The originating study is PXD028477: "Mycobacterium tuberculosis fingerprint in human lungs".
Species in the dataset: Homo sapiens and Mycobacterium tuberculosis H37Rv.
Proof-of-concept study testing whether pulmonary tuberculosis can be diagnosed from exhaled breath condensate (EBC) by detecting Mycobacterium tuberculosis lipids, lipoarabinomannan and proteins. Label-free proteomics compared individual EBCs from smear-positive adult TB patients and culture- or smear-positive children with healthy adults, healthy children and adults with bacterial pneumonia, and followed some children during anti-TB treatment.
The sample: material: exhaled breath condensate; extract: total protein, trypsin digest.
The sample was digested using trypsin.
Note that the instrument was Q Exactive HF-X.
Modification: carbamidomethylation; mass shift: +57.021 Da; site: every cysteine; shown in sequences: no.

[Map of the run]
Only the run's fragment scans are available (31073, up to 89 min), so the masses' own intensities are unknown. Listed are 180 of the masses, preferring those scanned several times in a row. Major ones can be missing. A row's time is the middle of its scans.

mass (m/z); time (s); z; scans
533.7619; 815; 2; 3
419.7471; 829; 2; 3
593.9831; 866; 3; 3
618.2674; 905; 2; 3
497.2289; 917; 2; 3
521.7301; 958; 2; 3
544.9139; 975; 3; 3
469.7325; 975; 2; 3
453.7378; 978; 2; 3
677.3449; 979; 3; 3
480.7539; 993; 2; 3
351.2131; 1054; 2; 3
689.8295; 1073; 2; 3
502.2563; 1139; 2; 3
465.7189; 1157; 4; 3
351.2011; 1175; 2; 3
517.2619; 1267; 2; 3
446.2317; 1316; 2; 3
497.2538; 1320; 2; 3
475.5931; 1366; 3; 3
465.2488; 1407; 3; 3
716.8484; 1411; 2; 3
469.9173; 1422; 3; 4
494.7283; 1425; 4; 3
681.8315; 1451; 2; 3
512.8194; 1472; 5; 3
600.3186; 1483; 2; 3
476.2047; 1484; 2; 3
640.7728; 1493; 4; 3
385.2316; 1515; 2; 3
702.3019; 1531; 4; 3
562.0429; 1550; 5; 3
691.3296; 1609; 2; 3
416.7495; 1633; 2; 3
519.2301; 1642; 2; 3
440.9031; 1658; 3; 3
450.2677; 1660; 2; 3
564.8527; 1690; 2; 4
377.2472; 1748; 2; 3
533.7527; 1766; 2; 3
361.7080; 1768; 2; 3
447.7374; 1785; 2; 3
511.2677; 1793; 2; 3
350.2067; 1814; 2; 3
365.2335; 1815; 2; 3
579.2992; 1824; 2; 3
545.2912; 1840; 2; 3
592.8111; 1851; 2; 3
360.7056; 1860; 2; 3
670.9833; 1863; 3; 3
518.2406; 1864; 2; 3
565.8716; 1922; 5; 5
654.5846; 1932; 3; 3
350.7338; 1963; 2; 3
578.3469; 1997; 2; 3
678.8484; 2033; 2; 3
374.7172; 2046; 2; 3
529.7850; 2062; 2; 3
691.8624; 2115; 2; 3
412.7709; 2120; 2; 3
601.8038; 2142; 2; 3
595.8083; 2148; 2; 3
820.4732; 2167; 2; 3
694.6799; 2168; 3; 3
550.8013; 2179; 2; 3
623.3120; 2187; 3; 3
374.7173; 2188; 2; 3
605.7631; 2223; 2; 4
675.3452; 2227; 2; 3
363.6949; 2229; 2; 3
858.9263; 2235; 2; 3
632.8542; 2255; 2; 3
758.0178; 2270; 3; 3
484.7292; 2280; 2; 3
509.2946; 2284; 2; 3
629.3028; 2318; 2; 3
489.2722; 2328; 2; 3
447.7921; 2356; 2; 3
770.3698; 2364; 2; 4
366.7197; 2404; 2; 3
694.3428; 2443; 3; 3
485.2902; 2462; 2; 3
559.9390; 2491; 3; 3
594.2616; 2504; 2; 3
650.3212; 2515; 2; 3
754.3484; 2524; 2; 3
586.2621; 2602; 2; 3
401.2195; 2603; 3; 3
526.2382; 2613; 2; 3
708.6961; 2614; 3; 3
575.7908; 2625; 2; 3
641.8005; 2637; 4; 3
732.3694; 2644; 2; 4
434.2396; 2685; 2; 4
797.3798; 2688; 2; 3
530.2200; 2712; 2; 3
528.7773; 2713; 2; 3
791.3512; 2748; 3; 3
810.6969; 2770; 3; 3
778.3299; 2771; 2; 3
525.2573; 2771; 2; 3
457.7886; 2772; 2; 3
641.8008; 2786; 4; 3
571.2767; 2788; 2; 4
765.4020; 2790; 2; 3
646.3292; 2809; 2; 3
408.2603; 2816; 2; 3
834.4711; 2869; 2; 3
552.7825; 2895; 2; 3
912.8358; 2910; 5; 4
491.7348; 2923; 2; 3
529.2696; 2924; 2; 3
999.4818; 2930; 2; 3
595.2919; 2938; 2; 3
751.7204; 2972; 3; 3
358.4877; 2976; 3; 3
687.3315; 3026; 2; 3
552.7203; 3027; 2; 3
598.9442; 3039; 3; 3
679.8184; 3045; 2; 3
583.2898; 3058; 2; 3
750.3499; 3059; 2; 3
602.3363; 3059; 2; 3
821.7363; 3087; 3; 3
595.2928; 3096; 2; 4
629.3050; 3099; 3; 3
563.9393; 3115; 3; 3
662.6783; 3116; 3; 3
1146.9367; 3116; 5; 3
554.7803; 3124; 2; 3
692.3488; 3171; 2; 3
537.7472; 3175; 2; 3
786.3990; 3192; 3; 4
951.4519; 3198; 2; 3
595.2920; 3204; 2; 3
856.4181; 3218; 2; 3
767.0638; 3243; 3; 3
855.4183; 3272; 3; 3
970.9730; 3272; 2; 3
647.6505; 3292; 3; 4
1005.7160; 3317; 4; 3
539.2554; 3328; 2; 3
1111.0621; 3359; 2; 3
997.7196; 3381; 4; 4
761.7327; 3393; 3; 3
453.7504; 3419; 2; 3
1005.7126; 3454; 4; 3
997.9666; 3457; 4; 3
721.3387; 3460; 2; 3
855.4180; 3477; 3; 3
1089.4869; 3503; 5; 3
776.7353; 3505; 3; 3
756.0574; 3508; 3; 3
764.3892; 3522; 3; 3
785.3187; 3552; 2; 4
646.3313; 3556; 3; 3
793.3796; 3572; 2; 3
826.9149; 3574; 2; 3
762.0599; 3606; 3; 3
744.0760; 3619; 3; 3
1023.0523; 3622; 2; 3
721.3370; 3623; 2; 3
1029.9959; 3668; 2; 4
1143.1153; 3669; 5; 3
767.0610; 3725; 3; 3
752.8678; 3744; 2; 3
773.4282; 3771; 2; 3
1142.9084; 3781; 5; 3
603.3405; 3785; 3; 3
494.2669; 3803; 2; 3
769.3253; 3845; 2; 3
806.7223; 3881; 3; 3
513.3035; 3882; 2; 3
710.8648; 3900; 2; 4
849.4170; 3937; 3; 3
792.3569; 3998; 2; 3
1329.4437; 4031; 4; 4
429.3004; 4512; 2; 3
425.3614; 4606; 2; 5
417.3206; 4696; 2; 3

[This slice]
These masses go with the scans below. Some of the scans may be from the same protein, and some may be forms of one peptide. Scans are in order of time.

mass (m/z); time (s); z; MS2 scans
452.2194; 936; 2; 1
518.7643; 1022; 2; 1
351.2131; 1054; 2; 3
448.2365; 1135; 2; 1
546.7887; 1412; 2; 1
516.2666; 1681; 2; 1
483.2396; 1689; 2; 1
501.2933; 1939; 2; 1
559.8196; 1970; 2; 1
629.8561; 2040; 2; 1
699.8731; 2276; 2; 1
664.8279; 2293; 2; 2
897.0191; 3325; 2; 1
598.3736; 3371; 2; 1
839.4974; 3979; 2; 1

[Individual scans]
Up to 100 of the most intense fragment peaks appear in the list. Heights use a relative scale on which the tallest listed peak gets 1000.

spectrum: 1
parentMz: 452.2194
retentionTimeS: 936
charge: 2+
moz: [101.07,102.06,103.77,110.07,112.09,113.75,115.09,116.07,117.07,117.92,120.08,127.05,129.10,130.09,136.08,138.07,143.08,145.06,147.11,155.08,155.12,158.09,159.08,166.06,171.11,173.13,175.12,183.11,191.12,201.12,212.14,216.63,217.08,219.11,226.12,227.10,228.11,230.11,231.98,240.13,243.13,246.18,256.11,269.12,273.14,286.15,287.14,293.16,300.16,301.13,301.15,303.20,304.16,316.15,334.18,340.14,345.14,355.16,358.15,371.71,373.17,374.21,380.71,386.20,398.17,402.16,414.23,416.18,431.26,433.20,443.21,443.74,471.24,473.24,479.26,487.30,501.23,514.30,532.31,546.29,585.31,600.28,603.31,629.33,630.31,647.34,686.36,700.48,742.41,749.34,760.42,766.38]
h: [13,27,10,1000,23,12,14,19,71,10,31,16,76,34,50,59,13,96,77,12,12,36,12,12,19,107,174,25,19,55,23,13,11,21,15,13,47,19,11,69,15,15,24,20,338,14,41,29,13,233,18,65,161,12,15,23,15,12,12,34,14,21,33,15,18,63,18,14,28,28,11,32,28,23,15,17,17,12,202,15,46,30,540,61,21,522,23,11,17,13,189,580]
Identified fragments: 102.06 immonium E | 110.07 immonium H | 112.09 immonium R-17 | 136.08 immonium Y | 158.09 y1-17 | 171.11 internal GL | 175.12 y1 | 243.13 internal LE | 273.14 a2 | 286.15 y2-18 | 287.14 y2-17 | 300.16 internal GLE | 301.13 b2 | 304.16 y2 | 334.18 internal YGL | 340.14 b3-18 | 358.15 b3 | 416.18 y3-17 | 433.20 y3 | 443.21 precursor-18^2 | 471.24 b4 | 546.29 y4 | 600.28 b5 | 603.31 y5 | 749.34 y6-17 | 766.38 y6
Call: HYGLEER [99%]

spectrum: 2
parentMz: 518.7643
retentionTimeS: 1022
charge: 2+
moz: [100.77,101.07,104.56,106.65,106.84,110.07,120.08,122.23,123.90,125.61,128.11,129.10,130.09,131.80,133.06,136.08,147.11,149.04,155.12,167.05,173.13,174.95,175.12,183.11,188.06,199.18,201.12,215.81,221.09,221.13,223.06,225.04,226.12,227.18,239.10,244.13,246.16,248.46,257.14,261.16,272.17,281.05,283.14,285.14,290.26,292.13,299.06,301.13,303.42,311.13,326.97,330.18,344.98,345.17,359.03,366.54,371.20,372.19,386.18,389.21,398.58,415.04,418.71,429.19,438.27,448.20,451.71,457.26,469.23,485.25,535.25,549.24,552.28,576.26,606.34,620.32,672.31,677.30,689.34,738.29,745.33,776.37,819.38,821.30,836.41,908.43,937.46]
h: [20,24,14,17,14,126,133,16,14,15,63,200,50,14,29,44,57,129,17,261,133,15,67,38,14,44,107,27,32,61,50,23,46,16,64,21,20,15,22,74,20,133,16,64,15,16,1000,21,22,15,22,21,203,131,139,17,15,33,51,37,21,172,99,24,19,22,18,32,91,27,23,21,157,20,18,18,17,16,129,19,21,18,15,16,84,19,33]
Identified fragments: 101.07 immonium Q | 110.07 immonium H | 120.08 immonium F | 129.10 y1-18 | 130.09 y1-17 | 136.08 immonium Y | 147.11 y1 | 173.13 a2 | 183.11 b2-18 | 201.12 b2 | 244.13 y2-17 | 261.16 y2 | 330.18 b3-18 | 345.17 y5^2 | 371.20 y3-18 | 372.19 y3-17 | 386.18 internal TFH | 389.21 y3 | 418.71 y6^2 | 429.19 internal HYQ | 448.20 internal FHY | 457.26 a4 | 469.23 y7^2 | 485.25 b4 | 535.25 y4-17 | 549.24 internal TFHY | 552.28 y4 | 576.26 internal FHYQ | 672.31 y5-17 | 689.34 y5 | 776.37 b6 | 819.38 y6-17 | 836.41 y6 | 937.46 y7
Call: VTFHYQNK [99%]

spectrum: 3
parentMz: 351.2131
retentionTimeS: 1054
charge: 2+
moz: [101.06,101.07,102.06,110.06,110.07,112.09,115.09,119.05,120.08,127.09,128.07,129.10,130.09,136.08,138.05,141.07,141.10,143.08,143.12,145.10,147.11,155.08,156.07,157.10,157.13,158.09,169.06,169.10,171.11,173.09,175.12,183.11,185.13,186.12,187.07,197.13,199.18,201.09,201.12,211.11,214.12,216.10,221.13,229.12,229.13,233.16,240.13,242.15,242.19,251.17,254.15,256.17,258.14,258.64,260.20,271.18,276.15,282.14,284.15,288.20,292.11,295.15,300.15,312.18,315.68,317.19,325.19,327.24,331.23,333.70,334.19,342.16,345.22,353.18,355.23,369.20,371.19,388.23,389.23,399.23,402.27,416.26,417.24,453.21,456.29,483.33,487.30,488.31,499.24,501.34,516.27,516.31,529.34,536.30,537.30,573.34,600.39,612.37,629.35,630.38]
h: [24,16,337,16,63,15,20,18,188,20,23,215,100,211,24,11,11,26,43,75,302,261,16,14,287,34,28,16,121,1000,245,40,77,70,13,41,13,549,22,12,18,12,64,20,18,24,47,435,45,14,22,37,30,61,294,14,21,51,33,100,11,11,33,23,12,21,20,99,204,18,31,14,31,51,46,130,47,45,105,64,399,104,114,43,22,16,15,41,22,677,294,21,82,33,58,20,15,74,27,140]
Identified fragments: 102.06 immonium E | 115.09 internal AA-28 | 129.10 y1-18 | 130.09 y1-17 | 143.08 internal AA | 143.12 internal VA-28 | 147.11 y1 | 157.13 internal AL-28 | 171.11 internal VA | 173.09 a2 | 185.13 internal AL | 201.09 b2 | 201.12 internal EV-28 | 211.11 internal EV-18 | 229.12 internal EV | 242.15 internal VAA | 242.19 y2-18 | 251.17 y5^2 | 256.17 internal AAL | 260.20 y2 | 282.14 b3-18 | 300.15 b3 | 331.23 y3 | 353.18 b4-18 | 355.23 internal VAAL | 371.19 b4 | 402.27 y4 | 501.34 y5 | 537.30 b6-18 | 612.37 y6-18 | 630.38 y6
Call: AEVAALK [99%]

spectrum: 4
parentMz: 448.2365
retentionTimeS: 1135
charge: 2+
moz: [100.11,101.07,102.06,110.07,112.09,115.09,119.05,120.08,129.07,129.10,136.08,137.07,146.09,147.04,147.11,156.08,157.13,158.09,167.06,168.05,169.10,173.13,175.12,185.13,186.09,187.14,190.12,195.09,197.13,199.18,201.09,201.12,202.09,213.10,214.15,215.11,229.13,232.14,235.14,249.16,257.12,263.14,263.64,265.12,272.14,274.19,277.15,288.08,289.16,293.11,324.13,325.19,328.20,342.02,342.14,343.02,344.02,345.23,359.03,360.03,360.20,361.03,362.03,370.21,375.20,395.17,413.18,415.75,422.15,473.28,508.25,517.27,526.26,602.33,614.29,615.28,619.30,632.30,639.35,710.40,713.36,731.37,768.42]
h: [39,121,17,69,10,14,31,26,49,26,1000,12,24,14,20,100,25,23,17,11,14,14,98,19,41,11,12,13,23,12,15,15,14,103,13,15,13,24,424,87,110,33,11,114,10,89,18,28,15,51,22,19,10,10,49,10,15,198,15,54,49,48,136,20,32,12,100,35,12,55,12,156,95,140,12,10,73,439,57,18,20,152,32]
Identified fragments: 101.07 a2 | 102.06 immonium E | 110.07 immonium H | 129.07 b2 | 156.08 y1 | 195.09 y2-18 | 213.10 y2 | 229.13 a3 | 257.12 b3 | 263.64 y5^2 | 324.13 y3-18 | 342.14 y3 | 370.21 b4 | 375.20 y7-18^2 | 395.17 y4-18 | 413.18 y4 | 508.25 y5-18 | 526.26 y5 | 639.35 y6
Call: AGQLIAEGH [99%]

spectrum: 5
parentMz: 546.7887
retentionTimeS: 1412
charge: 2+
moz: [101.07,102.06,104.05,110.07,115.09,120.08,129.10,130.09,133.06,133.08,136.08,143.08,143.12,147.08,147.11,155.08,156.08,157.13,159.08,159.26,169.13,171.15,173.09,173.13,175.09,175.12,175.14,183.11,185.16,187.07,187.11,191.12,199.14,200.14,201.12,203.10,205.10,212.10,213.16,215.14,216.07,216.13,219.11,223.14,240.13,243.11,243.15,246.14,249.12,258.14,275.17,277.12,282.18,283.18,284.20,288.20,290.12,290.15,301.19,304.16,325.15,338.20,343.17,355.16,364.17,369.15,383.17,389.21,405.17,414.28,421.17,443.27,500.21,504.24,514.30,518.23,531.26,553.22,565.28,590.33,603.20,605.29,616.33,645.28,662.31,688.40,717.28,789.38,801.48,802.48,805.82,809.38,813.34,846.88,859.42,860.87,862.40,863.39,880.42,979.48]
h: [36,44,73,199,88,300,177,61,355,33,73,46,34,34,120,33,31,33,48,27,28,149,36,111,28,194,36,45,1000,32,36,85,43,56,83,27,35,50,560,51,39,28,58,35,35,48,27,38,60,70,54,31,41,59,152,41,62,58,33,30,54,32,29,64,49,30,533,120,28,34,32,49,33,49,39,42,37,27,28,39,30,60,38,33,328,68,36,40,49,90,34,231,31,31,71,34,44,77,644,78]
Identified fragments: 101.07 immonium Q | 120.08 immonium F | 129.10 y1-18 | 130.09 y1-17 | 147.11 y1 | 159.08 internal GT | 185.16 a2 | 191.12 internal AF-28 | 213.16 b2 | 219.11 internal AF | 243.11 internal NQ | 258.14 y2-17 | 275.17 y2 | 284.20 b3 | 389.21 y3 | 421.17 internal FGTD | 504.24 y4 | 605.29 y5 | 645.28 y6-17 | 662.31 y6 | 809.38 y7 | 862.40 y8-18 | 863.39 y8-17 | 880.42 y8 | 979.48 y9
Call: IVAFGTDNQK [99%]

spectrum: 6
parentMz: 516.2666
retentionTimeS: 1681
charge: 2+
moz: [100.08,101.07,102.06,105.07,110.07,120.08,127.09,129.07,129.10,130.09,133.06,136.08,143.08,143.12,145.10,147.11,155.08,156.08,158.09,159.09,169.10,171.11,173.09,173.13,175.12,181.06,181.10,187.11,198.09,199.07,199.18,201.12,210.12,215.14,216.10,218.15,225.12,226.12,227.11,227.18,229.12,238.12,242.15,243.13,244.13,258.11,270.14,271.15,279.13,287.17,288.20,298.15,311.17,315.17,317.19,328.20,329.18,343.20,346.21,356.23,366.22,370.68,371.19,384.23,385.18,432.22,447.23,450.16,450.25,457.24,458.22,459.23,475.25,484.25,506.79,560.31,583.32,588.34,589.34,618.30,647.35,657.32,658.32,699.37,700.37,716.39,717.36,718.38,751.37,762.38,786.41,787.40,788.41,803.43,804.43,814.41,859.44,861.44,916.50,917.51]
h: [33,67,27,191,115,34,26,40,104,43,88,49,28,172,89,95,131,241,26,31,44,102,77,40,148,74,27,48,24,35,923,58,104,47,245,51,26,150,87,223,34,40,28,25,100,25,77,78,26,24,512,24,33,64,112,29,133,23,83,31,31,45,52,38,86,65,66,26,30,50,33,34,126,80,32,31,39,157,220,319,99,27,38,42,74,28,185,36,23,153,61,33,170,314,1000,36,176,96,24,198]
Identified fragments: 145.10 a2 | 155.08 b2-18 | 158.09 y1-17 | 159.09 immonium W | 173.09 b2 | 175.12 y1 | 226.12 b3-18 | 244.13 b3 | 287.17 a4 | 315.17 b4 | 317.19 y3 | 432.22 y4 | 618.30 y5 | 717.36 y6 | 788.41 y7 | 859.44 y8
Call: ATAAVWDAAR [99%]
Likely co-fragmented peptide: LLSQLEQAK/2 at m/z 515.30, with 147.11 y1 | 218.15 y2 | 227.18 b2 | 346.21 y3 | 475.25 y4 | 588.34 y5 | 716.39 y6 | 803.43 y7

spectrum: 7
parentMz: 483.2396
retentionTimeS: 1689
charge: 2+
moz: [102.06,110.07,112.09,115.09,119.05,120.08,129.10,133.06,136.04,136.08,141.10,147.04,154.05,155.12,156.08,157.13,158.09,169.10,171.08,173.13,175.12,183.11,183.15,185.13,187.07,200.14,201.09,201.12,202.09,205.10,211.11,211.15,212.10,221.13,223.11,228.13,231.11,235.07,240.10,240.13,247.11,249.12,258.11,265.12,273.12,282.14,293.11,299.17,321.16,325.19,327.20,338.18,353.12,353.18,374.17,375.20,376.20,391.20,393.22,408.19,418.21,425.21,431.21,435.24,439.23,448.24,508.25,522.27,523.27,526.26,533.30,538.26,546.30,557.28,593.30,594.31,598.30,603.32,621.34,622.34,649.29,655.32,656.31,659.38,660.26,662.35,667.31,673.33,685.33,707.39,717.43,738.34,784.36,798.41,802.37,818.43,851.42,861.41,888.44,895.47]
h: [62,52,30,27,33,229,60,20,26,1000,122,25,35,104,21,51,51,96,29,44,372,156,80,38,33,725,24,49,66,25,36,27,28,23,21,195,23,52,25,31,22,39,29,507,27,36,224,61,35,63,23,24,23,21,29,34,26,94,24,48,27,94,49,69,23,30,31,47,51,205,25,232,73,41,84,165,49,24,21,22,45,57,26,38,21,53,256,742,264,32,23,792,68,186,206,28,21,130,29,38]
Identified fragments: 102.06 immonium E | 112.09 immonium R-17 | 120.08 immonium F | 158.09 y1-17 | 175.12 y1 | 200.14 a2 | 211.11 b2-17 | 228.13 b2 | 273.12 y2-17 | 282.14 b3-17 | 299.17 b3 | 374.17 y3-17 | 391.20 y3 | 538.26 y4 | 649.29 y5-18 | 667.31 y5 | 738.34 y6 | 851.42 y7
Call: NLAEFTDR [99%]
Likely co-fragmented peptide: YEFTSYR/2 at m/z 483.22, with 293.11 b2 | 338.18 y2 | 425.21 y3 | 526.26 y4 | 673.33 y5 | 802.37 y6

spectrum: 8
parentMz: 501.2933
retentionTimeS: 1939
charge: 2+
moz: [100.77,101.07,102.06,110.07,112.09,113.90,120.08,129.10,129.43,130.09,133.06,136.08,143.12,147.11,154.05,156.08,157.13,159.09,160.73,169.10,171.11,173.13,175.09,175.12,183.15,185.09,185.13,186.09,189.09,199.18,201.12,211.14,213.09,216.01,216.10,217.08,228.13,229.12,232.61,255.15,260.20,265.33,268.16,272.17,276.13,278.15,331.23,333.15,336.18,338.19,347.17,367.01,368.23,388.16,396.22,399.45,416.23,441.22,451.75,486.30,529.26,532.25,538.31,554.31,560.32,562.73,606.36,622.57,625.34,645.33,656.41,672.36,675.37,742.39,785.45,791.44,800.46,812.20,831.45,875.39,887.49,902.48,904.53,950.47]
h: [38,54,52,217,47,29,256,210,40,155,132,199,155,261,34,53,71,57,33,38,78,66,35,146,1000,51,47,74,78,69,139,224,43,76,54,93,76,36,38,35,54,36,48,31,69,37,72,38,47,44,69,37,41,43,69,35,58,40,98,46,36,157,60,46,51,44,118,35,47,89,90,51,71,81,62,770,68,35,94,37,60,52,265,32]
Identified fragments: 101.07 immonium Q | 120.08 immonium F | 129.10 y1-18 | 130.09 y1-17 | 143.12 internal IG-28 | 147.11 y1 | 157.13 internal AI-28 | 171.11 internal IG | 183.15 a2 | 185.13 internal AI | 186.09 internal GQ | 211.14 b2 | 260.20 y2 | 268.16 b3 | 276.13 internal QF | 331.23 y3 | 333.15 internal GQF | 347.17 internal FQA | 368.23 a4 | 396.22 b4 | 606.36 y5 | 742.39 b7 | 791.44 y7 | 887.49 y8-17 | 904.53 y8
Call: PIGQFQAIK [99%]

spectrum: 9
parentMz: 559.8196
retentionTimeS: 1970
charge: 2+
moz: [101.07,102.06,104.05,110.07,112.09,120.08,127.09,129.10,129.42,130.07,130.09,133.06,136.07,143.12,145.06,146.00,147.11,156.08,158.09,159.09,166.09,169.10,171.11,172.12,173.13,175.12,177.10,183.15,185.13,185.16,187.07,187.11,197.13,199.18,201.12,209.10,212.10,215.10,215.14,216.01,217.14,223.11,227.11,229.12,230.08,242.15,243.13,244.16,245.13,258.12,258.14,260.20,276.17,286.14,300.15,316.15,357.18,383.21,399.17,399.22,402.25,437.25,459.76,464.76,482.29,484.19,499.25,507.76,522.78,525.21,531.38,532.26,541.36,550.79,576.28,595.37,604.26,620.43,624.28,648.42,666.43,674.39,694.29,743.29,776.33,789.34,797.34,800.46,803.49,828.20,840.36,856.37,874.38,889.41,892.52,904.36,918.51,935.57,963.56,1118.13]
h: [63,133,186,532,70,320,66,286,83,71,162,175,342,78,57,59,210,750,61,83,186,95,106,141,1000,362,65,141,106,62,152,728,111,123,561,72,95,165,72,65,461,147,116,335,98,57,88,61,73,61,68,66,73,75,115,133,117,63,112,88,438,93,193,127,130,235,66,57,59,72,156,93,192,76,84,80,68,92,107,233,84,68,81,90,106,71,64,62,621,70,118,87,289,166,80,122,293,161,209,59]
Identified fragments: 110.07 immonium H | 112.09 immonium R-17 | 156.08 y1 | 173.13 a2 | 201.12 b2 | 209.10 y2-18 | 227.11 y2 | 316.15 b3 | 402.25 y7^2 | 437.25 y4 | 459.76 y8^2 | 482.29 b9^2 | 648.42 internal PLRPIA | 803.49 y7 | 892.52 b8 | 918.51 y8 | 935.57 a9 | 963.56 b9
Call: SLDPLRPIAH [95%]

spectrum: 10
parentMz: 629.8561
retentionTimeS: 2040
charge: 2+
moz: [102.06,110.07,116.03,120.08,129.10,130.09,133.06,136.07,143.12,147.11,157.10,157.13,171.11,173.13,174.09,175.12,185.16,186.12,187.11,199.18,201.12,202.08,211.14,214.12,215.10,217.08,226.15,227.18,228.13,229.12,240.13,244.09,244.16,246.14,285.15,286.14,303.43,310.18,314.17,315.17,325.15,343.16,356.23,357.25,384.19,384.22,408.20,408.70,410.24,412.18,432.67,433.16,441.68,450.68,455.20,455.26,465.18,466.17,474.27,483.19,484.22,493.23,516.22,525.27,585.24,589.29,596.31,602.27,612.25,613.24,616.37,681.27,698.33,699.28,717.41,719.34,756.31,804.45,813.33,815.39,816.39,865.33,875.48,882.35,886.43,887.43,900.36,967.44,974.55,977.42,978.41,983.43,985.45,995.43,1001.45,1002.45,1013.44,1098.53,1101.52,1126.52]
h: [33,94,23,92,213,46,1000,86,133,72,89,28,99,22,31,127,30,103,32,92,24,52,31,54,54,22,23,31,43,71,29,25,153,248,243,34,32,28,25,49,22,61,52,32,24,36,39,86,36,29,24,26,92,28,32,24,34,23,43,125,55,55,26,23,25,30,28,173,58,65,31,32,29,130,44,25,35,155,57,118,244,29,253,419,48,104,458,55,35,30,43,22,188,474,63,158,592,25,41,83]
Identified fragments: 129.10 y1-18 | 130.09 y1-17 | 143.12 a2 | 147.11 y1 | 171.11 b2 | 226.15 y2-18 | 244.16 y2 | 285.15 b3 | 356.23 a4 | 357.25 y3 | 384.22 b4 | 455.26 b5 | 525.27 b6-17 | 616.37 y6 | 717.41 y7 | 804.45 y8 | 875.48 y9 | 974.55 y10
Call: GLNVASTASTLPK [99%]

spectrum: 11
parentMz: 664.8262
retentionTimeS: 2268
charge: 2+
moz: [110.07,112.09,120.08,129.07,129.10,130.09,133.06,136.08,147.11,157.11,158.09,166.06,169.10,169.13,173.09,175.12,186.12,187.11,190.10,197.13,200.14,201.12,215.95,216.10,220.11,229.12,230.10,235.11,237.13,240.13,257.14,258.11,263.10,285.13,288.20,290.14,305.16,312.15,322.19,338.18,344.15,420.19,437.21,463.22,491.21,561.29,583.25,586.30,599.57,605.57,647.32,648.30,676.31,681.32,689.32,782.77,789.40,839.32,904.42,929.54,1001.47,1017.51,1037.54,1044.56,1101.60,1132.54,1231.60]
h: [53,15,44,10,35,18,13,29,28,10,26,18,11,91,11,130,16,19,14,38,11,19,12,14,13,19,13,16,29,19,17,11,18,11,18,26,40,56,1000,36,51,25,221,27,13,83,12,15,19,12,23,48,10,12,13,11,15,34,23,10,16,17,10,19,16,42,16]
Identified fragments: 129.10 y1-18 | 130.09 y1-17 | 147.11 y1 | 169.13 a2 | 197.13 b2 | 312.15 b3 | 561.29 y5 | 676.31 y6 | 789.40 y7 | 904.42 y8 | 1017.51 y9 | 1132.54 y10 | 1231.60 y11
Call: PVDIDLDPSTEK [90%]

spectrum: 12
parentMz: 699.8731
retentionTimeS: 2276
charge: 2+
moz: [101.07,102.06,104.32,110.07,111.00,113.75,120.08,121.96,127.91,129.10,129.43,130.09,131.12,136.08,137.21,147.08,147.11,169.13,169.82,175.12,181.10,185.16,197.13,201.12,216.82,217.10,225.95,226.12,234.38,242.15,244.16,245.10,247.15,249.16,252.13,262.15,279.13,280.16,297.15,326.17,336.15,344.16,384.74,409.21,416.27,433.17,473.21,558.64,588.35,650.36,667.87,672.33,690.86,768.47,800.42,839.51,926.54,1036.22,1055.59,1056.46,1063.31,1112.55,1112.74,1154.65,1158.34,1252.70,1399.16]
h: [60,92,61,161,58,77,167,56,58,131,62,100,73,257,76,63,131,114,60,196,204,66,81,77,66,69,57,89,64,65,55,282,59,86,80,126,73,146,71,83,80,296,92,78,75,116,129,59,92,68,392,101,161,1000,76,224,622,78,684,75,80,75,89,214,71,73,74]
Identified fragments: 102.06 immonium E | 169.13 internal PV-28 | 175.12 y1 | 181.10 b2-64 | 197.13 internal PV | 217.10 a2 | 242.15 internal AAV | 245.10 b2 | 280.16 b3-64 | 326.17 internal PVE | 344.16 b3 | 384.74 y8^2 | 409.21 b4-64 | 416.27 y4 | 473.21 b4 | 667.87 precursor-64^2 | 690.86 precursor-18^2 | 768.47 y8 | 839.51 y9 | 926.54 y10 | 1055.59 y11 | 1154.65 y12
Call: M[Oxidation]PVESAPAALAAVR [99%]

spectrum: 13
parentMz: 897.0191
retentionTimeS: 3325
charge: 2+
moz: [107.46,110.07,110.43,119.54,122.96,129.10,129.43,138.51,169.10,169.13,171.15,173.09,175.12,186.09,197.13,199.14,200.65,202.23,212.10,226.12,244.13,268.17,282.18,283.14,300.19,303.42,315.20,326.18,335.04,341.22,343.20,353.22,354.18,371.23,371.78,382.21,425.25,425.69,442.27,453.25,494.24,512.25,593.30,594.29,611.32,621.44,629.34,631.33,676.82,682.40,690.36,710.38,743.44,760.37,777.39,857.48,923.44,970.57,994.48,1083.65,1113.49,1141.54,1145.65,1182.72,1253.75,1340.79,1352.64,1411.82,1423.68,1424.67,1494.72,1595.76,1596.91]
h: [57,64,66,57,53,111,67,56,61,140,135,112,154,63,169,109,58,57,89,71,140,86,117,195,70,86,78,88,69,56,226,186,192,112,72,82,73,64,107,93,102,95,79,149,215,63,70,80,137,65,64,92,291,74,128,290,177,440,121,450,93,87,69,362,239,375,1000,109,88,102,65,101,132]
Identified fragments: 169.13 a2 | 175.12 y1 | 197.13 b2 | 268.17 b3 | 283.14 internal PAN | 341.22 internal ILN | 354.18 internal PANA | 382.21 b4 | 425.25 a5 | 453.25 b5 | 512.25 internal PANASA | 593.30 b7-18 | 594.29 b7-17 | 611.32 b7 | 710.38 b8 | 743.44 y7 | 857.48 y8 | 970.57 y9 | 1083.65 y10 | 1182.72 y11 | 1253.75 y12 | 1340.79 y13 | 1411.82 y14 | 1596.91 y16
Call: VPANASAVILNPTLVASR [99%]
Likely co-fragmented peptide: VVTAAPNFAYEWAAQR/2 at m/z 897.45, with 199.14 b2 | 300.19 b3 | 371.23 b4 | 442.27 b5 | 631.33 y5 | 760.37 y6 | 923.44 y7 | 994.48 y8 | 1141.54 y9 | 1352.64 y11 | 1423.68 y12 | 1494.72 y13 | 1595.76 y14

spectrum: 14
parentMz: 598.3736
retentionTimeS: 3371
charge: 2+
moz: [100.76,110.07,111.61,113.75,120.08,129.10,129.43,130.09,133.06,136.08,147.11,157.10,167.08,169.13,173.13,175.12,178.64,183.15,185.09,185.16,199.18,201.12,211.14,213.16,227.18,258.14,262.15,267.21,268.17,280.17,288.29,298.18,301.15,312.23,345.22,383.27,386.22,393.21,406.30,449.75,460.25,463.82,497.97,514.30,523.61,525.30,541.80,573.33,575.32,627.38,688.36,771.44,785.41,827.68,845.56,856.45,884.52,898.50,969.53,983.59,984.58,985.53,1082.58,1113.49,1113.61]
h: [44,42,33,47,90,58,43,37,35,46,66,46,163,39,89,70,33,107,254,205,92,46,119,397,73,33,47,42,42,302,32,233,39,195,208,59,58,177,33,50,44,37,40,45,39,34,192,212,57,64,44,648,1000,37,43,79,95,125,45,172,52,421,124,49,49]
Identified fragments: 175.12 y1 | 185.16 a2 | 213.16 b2 | 262.15 y2 | 268.17 internal PVA | 312.23 b3 | 386.22 y7^2 | 575.32 y5 | 771.44 y7 | 884.52 y8 | 983.59 y9
Call: VLVLPVAIESR [99%]

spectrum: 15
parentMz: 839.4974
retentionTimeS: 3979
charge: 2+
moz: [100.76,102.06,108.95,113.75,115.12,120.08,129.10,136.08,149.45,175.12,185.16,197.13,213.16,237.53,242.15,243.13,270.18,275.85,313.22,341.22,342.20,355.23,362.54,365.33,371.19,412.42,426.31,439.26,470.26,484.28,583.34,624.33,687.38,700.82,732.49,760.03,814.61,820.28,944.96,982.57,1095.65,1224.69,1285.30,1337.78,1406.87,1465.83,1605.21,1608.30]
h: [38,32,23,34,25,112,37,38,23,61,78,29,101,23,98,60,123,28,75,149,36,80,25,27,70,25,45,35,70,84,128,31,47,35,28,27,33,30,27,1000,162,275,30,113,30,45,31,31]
Identified fragments: 102.06 immonium E | 175.12 y1 | 185.16 a2 | 197.13 internal PV | 213.16 b2 | 242.15 internal LGA | 243.13 internal IE | 270.18 b3 | 313.22 a4 | 341.22 b4 | 355.23 internal LGAI | 371.19 internal QEL | 439.26 internal EIPV | 583.34 b6 | 624.33 internal PVVAQE | 687.38 y6 | 982.57 y9 | 1095.65 y10 | 1224.69 y11 | 1337.78 y12 | 1465.83 y14
Call: VLGAIEIPVVAQELAR [99%]

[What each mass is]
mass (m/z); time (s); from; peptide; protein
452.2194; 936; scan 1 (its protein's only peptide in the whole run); HYGLEER; rshA (rests on one peptide)
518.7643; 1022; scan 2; VTFHYQNK; mce1D
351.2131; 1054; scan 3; AEVAALK; fadE6
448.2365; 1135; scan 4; AGQLIAEGH; fadE6
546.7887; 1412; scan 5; IVAFGTDNQK; fadE6
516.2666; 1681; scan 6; ATAAVWDAAR; fadE6
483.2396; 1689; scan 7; NLAEFTDR; mce1D
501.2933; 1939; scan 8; PIGQFQAIK; fadE6
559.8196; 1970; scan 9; SLDPLRPIAH; fadE6
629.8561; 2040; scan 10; GLNVASTASTLPK; mce1D
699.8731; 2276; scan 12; M[Oxidation]PVESAPAALAAVR; pheA
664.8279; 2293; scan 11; PVDIDLDPSTEK; fadE6
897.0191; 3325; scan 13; VPANASAVILNPTLVASR; mce1D
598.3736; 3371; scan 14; VLVLPVAIESR; fadE6
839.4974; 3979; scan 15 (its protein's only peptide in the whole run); VLGAIEIPVVAQELAR; ribH (rests on one peptide)

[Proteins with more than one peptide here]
- Scans 2, 7, 10 and 13: 4 peptides of Mce-family protein Mce1D (mce1D, O07416, Mycobacterium tuberculosis). These scans cover residues 87-94, 97-114, 236-243 and 378-390 of its 530 residues.
- Scans 3, 4, 5, 6, 8, 9, 11 and 14: 8 peptides of Probable acyl-CoA dehydrogenase FadE6 (fadE6, P95228, Mycobacterium tuberculosis). These scans cover residues 151-161, 179-188, 246-254, 267-276, 360-371, 378-384, 445-454 and 627-635 of its 731 residues.